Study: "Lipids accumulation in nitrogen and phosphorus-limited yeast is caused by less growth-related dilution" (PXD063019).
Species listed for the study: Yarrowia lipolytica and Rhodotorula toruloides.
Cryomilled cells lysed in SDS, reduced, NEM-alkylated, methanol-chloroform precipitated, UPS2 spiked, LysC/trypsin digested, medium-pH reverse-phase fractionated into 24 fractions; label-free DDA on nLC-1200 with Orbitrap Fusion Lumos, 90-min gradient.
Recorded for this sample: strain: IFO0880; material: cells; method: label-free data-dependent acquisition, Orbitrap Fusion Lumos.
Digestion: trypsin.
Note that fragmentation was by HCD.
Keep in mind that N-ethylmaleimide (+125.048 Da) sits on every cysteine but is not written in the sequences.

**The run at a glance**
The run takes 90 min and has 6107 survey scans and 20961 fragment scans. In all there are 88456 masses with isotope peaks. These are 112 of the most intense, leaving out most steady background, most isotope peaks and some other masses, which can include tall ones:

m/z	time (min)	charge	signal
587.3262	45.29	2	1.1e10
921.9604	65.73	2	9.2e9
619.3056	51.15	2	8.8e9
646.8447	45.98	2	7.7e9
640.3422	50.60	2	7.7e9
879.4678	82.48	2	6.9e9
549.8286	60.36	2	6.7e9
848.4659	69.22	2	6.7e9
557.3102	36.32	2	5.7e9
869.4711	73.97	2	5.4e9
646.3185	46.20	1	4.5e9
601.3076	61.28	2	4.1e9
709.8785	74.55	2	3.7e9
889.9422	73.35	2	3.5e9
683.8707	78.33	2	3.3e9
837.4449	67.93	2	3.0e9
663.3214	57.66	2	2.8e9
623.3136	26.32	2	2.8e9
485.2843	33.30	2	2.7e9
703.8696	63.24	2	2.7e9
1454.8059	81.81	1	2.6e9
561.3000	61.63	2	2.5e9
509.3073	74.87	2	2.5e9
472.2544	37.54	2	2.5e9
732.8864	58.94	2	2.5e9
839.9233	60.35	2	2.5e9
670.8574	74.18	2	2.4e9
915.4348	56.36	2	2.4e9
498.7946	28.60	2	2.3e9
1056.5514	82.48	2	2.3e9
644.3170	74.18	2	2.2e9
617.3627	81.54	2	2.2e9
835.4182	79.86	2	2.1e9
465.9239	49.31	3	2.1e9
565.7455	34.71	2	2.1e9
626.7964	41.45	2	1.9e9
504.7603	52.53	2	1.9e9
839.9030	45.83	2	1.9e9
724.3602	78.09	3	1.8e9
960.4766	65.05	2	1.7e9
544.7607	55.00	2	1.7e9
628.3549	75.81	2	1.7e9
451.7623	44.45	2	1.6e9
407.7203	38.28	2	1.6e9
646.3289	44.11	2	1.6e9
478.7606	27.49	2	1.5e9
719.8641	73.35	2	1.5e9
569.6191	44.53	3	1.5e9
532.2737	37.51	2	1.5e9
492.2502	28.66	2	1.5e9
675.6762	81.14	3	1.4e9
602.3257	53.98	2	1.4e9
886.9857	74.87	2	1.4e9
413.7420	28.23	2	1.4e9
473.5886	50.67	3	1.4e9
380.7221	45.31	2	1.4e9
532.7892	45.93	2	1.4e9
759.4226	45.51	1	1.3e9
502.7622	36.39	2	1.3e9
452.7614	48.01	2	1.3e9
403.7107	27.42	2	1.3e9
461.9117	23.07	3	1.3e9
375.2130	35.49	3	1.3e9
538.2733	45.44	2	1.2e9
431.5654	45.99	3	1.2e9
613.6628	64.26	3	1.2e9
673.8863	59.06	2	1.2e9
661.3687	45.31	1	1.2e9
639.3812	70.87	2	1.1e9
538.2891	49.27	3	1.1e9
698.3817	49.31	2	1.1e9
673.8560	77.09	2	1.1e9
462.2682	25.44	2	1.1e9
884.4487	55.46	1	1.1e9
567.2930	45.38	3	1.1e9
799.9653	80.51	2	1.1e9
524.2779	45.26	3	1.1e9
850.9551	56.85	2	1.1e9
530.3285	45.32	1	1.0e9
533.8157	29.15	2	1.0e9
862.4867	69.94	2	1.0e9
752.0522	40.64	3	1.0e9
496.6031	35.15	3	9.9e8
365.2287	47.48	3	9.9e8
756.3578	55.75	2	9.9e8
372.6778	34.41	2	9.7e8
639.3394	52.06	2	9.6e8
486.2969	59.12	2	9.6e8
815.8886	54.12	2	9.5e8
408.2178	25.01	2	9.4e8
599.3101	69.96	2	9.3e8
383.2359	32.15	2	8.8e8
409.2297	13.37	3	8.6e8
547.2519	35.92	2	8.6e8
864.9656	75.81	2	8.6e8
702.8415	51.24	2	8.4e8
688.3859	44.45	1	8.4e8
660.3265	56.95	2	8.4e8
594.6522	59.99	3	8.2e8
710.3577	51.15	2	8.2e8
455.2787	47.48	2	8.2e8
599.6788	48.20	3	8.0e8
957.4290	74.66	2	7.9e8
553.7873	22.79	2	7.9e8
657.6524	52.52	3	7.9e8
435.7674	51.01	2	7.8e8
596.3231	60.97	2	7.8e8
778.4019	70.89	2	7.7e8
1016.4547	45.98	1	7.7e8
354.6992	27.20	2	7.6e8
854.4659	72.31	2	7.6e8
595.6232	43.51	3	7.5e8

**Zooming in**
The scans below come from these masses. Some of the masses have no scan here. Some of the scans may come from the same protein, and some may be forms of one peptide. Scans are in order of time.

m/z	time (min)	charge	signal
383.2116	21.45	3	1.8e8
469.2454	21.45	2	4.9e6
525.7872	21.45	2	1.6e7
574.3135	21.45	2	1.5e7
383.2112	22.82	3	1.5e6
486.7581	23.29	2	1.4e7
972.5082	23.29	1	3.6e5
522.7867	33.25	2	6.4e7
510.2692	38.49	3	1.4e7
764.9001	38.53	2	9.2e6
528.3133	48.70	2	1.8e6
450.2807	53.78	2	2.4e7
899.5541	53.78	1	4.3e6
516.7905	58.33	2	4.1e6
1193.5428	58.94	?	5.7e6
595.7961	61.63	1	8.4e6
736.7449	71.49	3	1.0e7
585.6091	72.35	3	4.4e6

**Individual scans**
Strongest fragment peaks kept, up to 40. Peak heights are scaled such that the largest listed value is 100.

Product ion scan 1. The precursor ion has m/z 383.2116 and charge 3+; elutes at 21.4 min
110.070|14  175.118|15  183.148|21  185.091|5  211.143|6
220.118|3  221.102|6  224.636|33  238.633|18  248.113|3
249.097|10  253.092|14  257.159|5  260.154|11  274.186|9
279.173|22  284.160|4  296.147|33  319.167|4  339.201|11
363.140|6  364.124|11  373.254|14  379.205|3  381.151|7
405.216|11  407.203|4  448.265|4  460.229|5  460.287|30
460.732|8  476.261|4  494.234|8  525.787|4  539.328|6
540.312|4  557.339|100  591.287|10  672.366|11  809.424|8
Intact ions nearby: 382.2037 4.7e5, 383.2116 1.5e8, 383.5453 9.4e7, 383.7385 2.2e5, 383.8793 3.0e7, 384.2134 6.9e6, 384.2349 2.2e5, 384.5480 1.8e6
Annotated peaks: 175.118 y_1 +R; 274.186 y_2 +V; 373.254 y_3 +V; 460.287 y_4 +S; 557.339 y_5 +P; 279.173 y_5²⁺; 672.366 y_6 +D; 809.424 y_7 +H; 405.216 y_7²⁺; 525.787 y_9²⁺ +IQ; 211.143 b_2 +PI; 339.201 b_3 +Q; 476.261 b_4 +H; 238.633 b_4²⁺; 591.287 b_5 +D; 296.147 b_5²⁺; 257.159 y_2-NH3; 539.328 y_5-H2O; 540.312 y_5-NH3; 460.732 y_8-NH3²⁺; 183.148 a_2; 448.265 a_4; 185.091 PS internal; 253.092 HD internal; 284.160 PSV internal; 379.205 IQH internal; 381.151 QHD internal; 494.234 IQHD internal; 110.070 imm. H
Assignment: PIQHDPSVVR (99%)

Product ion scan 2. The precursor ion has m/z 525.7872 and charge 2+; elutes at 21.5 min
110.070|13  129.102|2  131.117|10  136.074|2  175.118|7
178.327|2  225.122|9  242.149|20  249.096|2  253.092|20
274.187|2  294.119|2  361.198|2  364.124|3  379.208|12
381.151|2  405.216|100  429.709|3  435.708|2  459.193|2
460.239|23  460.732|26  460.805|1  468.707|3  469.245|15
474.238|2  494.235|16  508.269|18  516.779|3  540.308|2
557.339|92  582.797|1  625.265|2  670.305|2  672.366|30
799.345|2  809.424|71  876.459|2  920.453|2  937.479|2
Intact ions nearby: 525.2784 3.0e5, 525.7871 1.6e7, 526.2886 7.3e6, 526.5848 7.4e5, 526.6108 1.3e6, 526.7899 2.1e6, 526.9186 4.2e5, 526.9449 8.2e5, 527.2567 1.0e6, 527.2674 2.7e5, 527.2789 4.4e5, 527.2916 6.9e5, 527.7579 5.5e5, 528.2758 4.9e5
Compared with scan 1, this peptide measures about 97.05 Da lighter. The two peak together, so the shorter may have broken off the longer in the ion source. The peaks in common include that scan's y_1, y_2, y_5, y_6, y_7 and y_7²⁺. Shifted by that mass: scan 1's b_3 to 242.149 (b_2 here), b_4 to 379.208 (b_3 here), b_5 to 494.235 (b_4 here).
Annotated peaks: 175.118 y_1 +R; 274.187 y_2 +V; 557.339 y_5 +PSV; 672.366 y_6 +D; 809.424 y_7 +H; 405.216 y_7²⁺; 937.479 y_8 +Q; 469.245 y_8²⁺; 242.149 b_2 +IQ; 379.208 b_3 +H; 494.235 b_4 +D; 876.459 b_8; 540.308 y_5-NH3; 920.453 y_8-NH3; 460.239 y_8-H2O²⁺; 460.732 y_8-NH3²⁺; 225.122 b_2-NH3; 361.198 b_3-H2O; 516.779 precursor-H2O²⁺; 253.092 HD internal; 381.151 QHD internal; 110.070 imm. H
Assignment: IQHDPSVVR (99%)

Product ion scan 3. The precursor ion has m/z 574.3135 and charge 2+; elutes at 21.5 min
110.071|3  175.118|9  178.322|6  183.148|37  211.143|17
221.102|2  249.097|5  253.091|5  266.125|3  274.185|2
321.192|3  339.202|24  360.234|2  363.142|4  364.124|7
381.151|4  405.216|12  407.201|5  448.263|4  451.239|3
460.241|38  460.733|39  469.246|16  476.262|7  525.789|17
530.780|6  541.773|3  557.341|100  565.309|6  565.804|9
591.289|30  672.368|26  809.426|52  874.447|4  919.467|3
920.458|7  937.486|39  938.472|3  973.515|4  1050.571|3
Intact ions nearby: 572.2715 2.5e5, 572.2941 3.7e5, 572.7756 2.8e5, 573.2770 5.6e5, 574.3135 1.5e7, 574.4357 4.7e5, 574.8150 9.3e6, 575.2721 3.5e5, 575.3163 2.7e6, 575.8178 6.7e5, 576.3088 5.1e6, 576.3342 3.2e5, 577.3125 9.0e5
The same neutral mass as scan 1, at another charge and at about the same time. Recurring here: that scan's b_5, y_1, y_2, y_5, y_6, y_7, y_7²⁺ and y_9²⁺.
Annotated peaks: 175.118 y_1 +R; 274.185 y_2 +V; 557.341 y_5 +PSV; 672.368 y_6 +D; 809.426 y_7 +H; 405.216 y_7²⁺; 937.486 y_8 +Q; 469.246 y_8²⁺; 1050.571 y_9 +I; 525.789 y_9²⁺; 211.143 b_2 +PI; 339.202 b_3 +Q; 476.262 b_4 +H; 591.289 b_5 +D; 874.447 b_8 +PSV; 973.515 b_9 +V; 919.467 y_8-H2O; 920.458 y_8-NH3; 460.241 y_8-H2O²⁺; 460.733 y_8-NH3²⁺; 321.192 b_3-H2O; 183.148 a_2; 448.263 a_4; 565.309 precursor-H2O²⁺; 565.804 precursor-NH3²⁺; 253.091 HD internal; 266.125 QH internal; 381.151 QHD internal; 110.071 imm. H
Assignment: PIQHDPSVVR (99%)

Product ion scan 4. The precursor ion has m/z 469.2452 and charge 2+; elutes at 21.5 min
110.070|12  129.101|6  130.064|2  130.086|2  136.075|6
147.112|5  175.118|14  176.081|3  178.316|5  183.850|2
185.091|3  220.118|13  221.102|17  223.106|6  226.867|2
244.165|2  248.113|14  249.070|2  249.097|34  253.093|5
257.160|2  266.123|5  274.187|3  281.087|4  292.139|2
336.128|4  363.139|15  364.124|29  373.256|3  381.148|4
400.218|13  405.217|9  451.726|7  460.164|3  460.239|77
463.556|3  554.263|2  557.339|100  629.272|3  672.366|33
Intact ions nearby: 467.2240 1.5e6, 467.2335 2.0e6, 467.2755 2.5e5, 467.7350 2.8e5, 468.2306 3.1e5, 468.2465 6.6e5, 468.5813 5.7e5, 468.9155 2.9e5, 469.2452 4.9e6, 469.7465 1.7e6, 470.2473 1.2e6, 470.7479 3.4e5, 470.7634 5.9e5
Compared with scan 2, the neutral mass is about 113.08 Da lighter. The two peak together, so the shorter may have broken off the longer in the ion source. Shared peaks include scan 2's y_1, y_2, y_5, y_6 and y_7²⁺. Shifted by that mass: that scan's b_3 to 266.123 (b_2 here), b_4 to 381.148 (b_3 here).
Annotated peaks: 175.118 y_1 +R; 274.187 y_2 +V; 373.256 y_3 +V; 557.339 y_5 +PS; 672.366 y_6 +D; 405.217 y_7²⁺ +H; 266.123 b_2 +QH; 381.148 b_3 +D; 257.160 y_2-NH3; 248.113 b_2-H2O; 249.097 b_2-NH3; 363.139 b_3-H2O; 364.124 b_3-NH3; 460.239 precursor-H2O²⁺; 185.091 PS internal; 253.093 HD internal; 110.070 imm. H
Assignment: QHDPSVVR (99%)

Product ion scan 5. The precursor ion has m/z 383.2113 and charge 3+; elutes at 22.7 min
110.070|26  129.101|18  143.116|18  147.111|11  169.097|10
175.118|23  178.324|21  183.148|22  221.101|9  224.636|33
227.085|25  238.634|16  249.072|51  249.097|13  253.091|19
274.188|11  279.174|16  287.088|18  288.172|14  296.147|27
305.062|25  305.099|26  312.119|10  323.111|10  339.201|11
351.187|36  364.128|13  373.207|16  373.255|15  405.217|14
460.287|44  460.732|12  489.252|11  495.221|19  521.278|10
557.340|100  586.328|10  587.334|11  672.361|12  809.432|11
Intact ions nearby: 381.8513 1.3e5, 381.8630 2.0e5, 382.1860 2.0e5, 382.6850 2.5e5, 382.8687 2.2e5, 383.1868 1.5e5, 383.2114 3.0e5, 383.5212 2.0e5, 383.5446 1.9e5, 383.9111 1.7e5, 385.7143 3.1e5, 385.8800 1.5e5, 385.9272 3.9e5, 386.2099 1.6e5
The same neutral mass as scan 3, in a different charge state. The peaks in common include that scan's b_3, y_1, y_2, y_5, y_6, y_7 and y_7²⁺.
Annotated peaks: 175.118 y_1 +R; 274.188 y_2 +V; 373.255 y_3 +V; 460.287 y_4 +S; 557.340 y_5 +P; 279.174 y_5²⁺; 672.361 y_6 +D; 809.432 y_7 +H; 405.217 y_7²⁺; 339.201 b_3 +PIQ; 238.634 b_4²⁺ +H; 296.147 b_5²⁺ +D; 460.732 y_8-NH3²⁺; 183.148 a_2; 253.091 HD internal; 110.070 imm. H
Assignment: PIQHDPSVVR (99%)

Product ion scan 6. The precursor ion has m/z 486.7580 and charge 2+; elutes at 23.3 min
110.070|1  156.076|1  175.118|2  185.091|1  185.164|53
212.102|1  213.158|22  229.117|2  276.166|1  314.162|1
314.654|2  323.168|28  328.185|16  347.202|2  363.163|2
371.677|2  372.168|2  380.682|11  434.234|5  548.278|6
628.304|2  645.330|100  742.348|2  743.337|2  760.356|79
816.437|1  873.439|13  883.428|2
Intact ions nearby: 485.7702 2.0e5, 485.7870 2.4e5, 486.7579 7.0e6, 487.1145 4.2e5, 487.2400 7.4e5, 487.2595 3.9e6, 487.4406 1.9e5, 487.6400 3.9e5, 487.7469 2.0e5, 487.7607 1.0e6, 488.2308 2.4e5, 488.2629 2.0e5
Annotated peaks: 175.118 y_1 +R; 276.166 y_2 +T; 347.202 y_3 +A; 434.234 y_4 +S; 548.278 y_5 +N; 645.330 y_6 +P; 323.168 y_6²⁺; 760.356 y_7 +D; 380.682 y_7²⁺; 873.439 y_8 +L; 213.158 b_2 +VL; 328.185 b_3 +D; 628.304 y_6-NH3; 314.162 y_6-H2O²⁺; 314.654 y_6-NH3²⁺; 742.348 y_7-H2O; 371.677 y_7-H2O²⁺; 372.168 y_7-NH3²⁺; 185.164 a_2; 212.102 PN internal; 229.117 LD internal
Assignment: VLDPNSATR (99%)

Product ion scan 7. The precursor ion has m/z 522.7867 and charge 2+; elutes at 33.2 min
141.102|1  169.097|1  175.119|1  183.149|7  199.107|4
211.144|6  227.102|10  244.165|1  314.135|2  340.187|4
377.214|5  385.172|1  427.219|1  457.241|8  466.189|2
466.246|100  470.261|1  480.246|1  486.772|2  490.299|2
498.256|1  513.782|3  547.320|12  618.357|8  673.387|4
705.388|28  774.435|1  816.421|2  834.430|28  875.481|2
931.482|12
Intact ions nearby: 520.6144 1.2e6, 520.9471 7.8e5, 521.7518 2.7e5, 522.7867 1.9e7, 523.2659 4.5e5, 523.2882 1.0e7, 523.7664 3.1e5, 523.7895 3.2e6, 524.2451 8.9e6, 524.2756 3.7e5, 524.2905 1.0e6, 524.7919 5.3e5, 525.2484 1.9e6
Annotated peaks: 175.119 y_1 +R; 377.214 y_3 +TT; 490.299 y_4 +I; 547.320 y_5 +G; 618.357 y_6 +A; 705.388 y_7 +S; 834.430 y_8 +E; 931.482 y_9 +P; 466.246 y_9²⁺; 211.144 b_2 +LP; 340.187 b_3 +E; 427.219 b_4 +S; 498.256 b_5 +A; 816.421 y_8-H2O; 457.241 y_9-H2O²⁺; 480.246 b_5-H2O; 183.149 a_2; 470.261 a_5; 513.782 precursor-H2O²⁺; 199.107 PE-CO internal; 227.102 PE internal; 314.135 PES internal; 385.172 PESA internal
Assignment: LPESAGITTR (99%)

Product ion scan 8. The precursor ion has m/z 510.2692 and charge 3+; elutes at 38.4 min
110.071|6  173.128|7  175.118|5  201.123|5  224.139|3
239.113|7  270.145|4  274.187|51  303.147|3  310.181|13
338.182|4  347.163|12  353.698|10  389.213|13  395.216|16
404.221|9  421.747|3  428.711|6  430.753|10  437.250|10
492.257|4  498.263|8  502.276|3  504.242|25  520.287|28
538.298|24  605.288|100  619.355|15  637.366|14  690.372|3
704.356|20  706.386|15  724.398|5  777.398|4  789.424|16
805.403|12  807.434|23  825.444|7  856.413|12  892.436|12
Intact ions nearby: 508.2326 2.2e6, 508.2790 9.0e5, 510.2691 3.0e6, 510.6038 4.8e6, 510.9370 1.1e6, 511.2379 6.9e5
Annotated peaks: 175.118 y_1 +R; 274.187 y_2 +V; 389.213 y_3 +D; 504.242 y_4 +D; 605.288 y_5 +T; 303.147 y_5²⁺; 704.356 y_6 +V; 805.403 y_7 +T; 892.436 y_8 +S; 239.113 b_2 +HT; 338.182 b_3 +V; 437.250 b_4 +V; 538.298 b_5 +T; 637.366 b_6 +V; 724.398 b_7 +S; 825.444 b_8 +T; 520.287 b_5-H2O; 619.355 b_6-H2O; 706.386 b_7-H2O; 353.698 b_7-H2O²⁺; 807.434 b_8-H2O; 404.221 b_8-H2O²⁺; 173.128 TV-CO internal; 201.123 TV internal; 110.071 imm. H
Assignment: HTVVTVSTVTDDVR (99%)

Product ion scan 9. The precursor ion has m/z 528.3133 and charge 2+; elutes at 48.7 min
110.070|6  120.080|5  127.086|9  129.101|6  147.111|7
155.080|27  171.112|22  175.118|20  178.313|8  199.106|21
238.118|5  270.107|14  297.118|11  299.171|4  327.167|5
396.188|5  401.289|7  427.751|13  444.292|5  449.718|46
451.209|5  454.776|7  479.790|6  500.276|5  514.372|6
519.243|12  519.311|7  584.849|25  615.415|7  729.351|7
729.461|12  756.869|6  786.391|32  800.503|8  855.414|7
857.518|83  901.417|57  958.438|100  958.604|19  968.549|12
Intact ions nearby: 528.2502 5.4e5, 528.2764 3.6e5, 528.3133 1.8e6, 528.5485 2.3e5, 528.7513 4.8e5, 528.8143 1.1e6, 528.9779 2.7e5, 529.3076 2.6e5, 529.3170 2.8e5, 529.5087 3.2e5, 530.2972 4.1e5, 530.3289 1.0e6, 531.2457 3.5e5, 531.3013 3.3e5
Annotated peaks: 175.118 y_1 +R; 401.289 y_3 +LL; 514.372 y_4 +L; 615.415 y_5 +T; 729.461 y_6 +N; 800.503 y_7 +A; 857.518 y_8 +G; 479.790 y_9²⁺ +T; 199.106 b_2 +PT; 327.167 b_4 +GA; 238.118 b_3-H2O; 171.112 a_2; 299.171 a_4; 519.311 precursor-H2O²⁺
Assignment: PTGANTLLLR (99%)

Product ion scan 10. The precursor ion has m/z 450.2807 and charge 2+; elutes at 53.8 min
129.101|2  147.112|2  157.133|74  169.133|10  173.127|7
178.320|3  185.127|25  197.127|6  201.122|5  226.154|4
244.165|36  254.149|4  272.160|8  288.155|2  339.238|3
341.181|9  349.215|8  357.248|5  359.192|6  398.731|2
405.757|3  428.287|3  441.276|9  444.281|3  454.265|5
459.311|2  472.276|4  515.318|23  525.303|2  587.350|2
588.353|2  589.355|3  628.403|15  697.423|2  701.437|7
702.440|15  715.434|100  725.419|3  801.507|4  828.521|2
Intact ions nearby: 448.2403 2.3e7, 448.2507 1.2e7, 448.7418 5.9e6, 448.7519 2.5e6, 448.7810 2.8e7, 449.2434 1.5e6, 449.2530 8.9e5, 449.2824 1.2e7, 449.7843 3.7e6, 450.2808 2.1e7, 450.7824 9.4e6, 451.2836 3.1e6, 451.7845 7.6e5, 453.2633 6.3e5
Annotated peaks: 147.112 y_1 +K; 244.165 y_2 +P; 357.248 y_3 +L; 428.287 y_4 +A; 515.318 y_5 +S; 628.403 y_6 +I; 715.434 y_7 +S; 828.521 y_8 +L; 185.127 b_2 +AL; 272.160 b_3 +S; 472.276 b_5 +IS; 129.101 y_1-H2O; 226.154 y_2-H2O; 339.238 y_3-H2O; 697.423 y_7-H2O; 349.215 y_7-H2O²⁺; 405.757 y_8-H2O²⁺; 254.149 b_3-H2O; 454.265 b_5-H2O; 525.303 b_6-H2O; 157.133 a_2; 444.281 a_5; 441.276 precursor-H2O²⁺; 173.127 LS-CO internal; 201.122 LS internal; 288.155 SIS internal; 359.192 SISA internal
Assignment: ALSISALPK (99%)

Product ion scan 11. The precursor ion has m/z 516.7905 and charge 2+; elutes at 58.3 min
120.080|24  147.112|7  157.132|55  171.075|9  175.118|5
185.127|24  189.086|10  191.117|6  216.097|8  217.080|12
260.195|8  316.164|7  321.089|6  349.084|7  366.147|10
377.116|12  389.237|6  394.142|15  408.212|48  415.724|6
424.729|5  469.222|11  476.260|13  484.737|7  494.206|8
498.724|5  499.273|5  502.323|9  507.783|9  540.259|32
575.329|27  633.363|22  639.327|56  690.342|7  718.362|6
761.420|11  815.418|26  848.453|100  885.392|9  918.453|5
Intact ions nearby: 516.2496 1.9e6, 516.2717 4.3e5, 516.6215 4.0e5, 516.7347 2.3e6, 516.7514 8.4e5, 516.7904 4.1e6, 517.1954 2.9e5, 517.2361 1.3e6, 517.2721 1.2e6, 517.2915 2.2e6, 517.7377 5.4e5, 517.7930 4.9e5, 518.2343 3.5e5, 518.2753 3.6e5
Annotated peaks: 147.112 y_1 +K; 260.195 y_2 +L; 389.237 y_3 +E; 502.323 y_4 +I; 633.363 y_5 +M; 761.420 y_6 +Q; 848.453 y_7 +S; 424.729 y_7²⁺; 185.127 b_2 +AL; 415.724 y_7-H2O²⁺; 157.132 a_2; 507.783 precursor-H2O²⁺
Assignment: ALSQMIELK (99%)

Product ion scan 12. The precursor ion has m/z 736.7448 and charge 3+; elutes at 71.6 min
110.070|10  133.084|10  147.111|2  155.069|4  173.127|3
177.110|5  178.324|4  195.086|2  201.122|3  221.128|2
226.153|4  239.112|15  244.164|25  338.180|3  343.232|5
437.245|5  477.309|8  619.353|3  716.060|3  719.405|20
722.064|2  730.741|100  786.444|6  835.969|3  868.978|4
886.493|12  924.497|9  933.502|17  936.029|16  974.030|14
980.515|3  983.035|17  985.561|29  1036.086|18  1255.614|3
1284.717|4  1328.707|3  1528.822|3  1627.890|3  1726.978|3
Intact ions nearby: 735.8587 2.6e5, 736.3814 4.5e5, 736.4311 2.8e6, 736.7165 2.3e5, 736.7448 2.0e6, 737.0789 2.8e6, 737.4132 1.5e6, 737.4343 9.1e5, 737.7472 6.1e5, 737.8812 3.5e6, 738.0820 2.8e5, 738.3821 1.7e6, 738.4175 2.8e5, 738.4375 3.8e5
Against scan 8, this peptide measures about 679.43 Da heavier. Shared peaks include that scan's b_2, b_3 and b_4. Moved by the same mass: scan 8's y_5 to 1284.717 (y_11 here).
Annotated peaks: 147.111 y_1 +K; 244.164 y_2 +P; 343.232 y_3 +V; 477.309 y_8²⁺; 1284.717 y_11 +TDD; 786.444 y_14²⁺ +STV; 835.969 y_15²⁺ +V; 886.493 y_16²⁺ +T; 936.029 y_17²⁺ +V; 985.561 y_18²⁺ +V; 1036.086 y_19²⁺ +T; 239.112 b_2 +HT; 338.180 b_3 +V; 437.245 b_4 +V; 924.497 b_9; 1255.614 b_12 +TDD; 868.978 b_16²⁺; 933.502 b_17²⁺ +E; 983.035 b_18²⁺ +V; 226.153 y_2-H2O; 619.353 b_6-H2O; 974.030 b_18-H2O²⁺; 730.741 precursor-H2O³⁺; 173.127 TV-CO internal; 201.122 TV internal; 110.070 imm. H
Assignment: HTVVTVSTVTDDVRLLEVPK (99%)

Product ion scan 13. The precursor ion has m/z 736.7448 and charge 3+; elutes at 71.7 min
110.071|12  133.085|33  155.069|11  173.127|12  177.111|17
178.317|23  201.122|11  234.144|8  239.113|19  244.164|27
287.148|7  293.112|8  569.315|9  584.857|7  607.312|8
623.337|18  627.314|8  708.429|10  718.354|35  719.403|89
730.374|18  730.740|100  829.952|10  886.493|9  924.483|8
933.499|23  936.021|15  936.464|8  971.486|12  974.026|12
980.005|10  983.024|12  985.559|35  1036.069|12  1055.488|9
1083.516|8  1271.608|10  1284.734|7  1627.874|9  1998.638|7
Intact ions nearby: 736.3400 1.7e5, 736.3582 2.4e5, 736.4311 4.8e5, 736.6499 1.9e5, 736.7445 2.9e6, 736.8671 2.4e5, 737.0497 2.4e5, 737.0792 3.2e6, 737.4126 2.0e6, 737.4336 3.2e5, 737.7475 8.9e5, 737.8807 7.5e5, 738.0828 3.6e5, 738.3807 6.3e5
The same precursor as scan 12 and at about the same time. Shared peaks include that scan's b_2, b_17²⁺, b_18²⁺, y_2, y_16²⁺, y_17²⁺, y_18²⁺ and y_19²⁺.
Annotated peaks: 244.164 y_2 +PK; 886.493 y_16²⁺; 936.021 y_17²⁺ +V; 985.559 y_18²⁺ +V; 1036.069 y_19²⁺ +T; 239.113 b_2 +HT; 933.499 b_17²⁺; 983.024 b_18²⁺ +V; 924.483 b_17-H2O²⁺; 974.026 b_18-H2O²⁺; 730.740 precursor-H2O³⁺; 173.127 TV-CO internal; 201.122 TV internal; 110.071 imm. H
Assignment: HTVVTVSTVTDDVRLLEVPK (90%)

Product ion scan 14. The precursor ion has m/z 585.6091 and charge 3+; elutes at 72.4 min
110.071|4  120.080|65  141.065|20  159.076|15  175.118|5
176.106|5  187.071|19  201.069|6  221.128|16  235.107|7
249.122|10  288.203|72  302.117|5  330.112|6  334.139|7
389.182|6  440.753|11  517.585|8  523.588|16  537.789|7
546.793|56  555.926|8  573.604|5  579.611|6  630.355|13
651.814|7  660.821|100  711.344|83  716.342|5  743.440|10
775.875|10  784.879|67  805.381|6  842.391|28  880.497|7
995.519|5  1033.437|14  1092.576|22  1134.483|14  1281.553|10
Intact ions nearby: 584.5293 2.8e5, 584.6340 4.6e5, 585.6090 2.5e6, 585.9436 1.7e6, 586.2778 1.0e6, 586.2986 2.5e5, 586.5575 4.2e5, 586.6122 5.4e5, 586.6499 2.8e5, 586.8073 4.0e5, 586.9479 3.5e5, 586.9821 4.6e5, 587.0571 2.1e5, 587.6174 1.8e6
Annotated peaks: 175.118 y_1 +R; 288.203 y_2 +L; 630.355 y_5 +NLD; 743.440 y_6 +L; 880.497 y_7 +H; 440.753 y_7²⁺; 995.519 y_8 +D; 1092.576 y_9 +P; 546.793 y_9²⁺; 660.821 y_10²⁺ +C; 711.344 y_11²⁺ +T; 784.879 y_12²⁺ +F; 523.588 y_12³⁺; 842.391 y_13²⁺ +D; 187.071 b_2 +AD; 334.139 b_3 +F; 537.789 y_9-H2O²⁺; 651.814 y_10-H2O²⁺; 775.875 y_12-H2O²⁺; 159.076 a_2; 579.611 precursor-H2O³⁺; 221.128 FT-CO internal; 249.122 FT internal; 302.117 TC-CO internal; 330.112 TC internal; 110.071 imm. H; 120.080 imm. F
Assignment: ADFTCPDHLNLDLR (99%)

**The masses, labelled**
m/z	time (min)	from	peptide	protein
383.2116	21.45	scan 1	PIQHDPSVVR	Riboflavin kinase (A0A0K3CK48)
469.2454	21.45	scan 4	QHDPSVVR	Riboflavin kinase (A0A0K3CK48)
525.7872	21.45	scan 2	IQHDPSVVR	Riboflavin kinase (A0A0K3CK48)
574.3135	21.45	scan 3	PIQHDPSVVR	Riboflavin kinase (A0A0K3CK48)
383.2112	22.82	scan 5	PIQHDPSVVR	Riboflavin kinase (A0A0K3CK48)
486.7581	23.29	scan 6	VLDPNSATR	Riboflavin kinase (A0A0K3CK48)
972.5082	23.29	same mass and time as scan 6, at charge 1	VLDPNSATR	Riboflavin kinase (A0A0K3CK48)
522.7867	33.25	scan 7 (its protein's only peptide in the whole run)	LPESAGITTR	FGENESH: predicted gene_12.260 protein (A0A0K3CKP8) (rests on one peptide)
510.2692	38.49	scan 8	HTVVTVSTVTDDVR	60S ribosomal protein l18 (A0A511KJW4)
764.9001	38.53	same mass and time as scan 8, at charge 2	HTVVTVSTVTDDVR	60S ribosomal protein l18 (A0A511KJW4)
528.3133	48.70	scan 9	PTGANTLLLR	60S ribosomal protein l18 (A0A511KJW4)
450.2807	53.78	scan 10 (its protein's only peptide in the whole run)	ALSISALPK	Uricase (A0A061BG14) (rests on one peptide)
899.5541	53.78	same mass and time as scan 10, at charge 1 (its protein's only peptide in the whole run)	ALSISALPK	Uricase (A0A061BG14) (rests on one peptide)
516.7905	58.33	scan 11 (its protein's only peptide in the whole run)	ALSQMIELK	SWR1-complex protein 4 (A0A0K3CK87) (rests on one peptide)
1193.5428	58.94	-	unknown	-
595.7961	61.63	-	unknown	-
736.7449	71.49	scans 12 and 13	HTVVTVSTVTDDVRLLEVPK	60S ribosomal protein l18 (A0A511KJW4)
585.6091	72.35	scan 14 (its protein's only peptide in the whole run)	ADFTCPDHLNLDLR	Putative glycosyl hydrolase (A0A2T0AFD4) (rests on one peptide)

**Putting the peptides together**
- Scans 1, 2, 3, 4, 5 and 6: 4 peptides of Riboflavin kinase (FGENESH: predicted gene_10.1, A0A0K3CK48). These scans cover residues 10-19 and 82-90 of its 245 residues.
- Scans 8, 9, 12 and 13: 3 peptides of 60S ribosomal protein l18 (Rt10032_c12g4689, A0A511KJW4). These scans cover residues 102-121 and 155-164 of its 208 residues.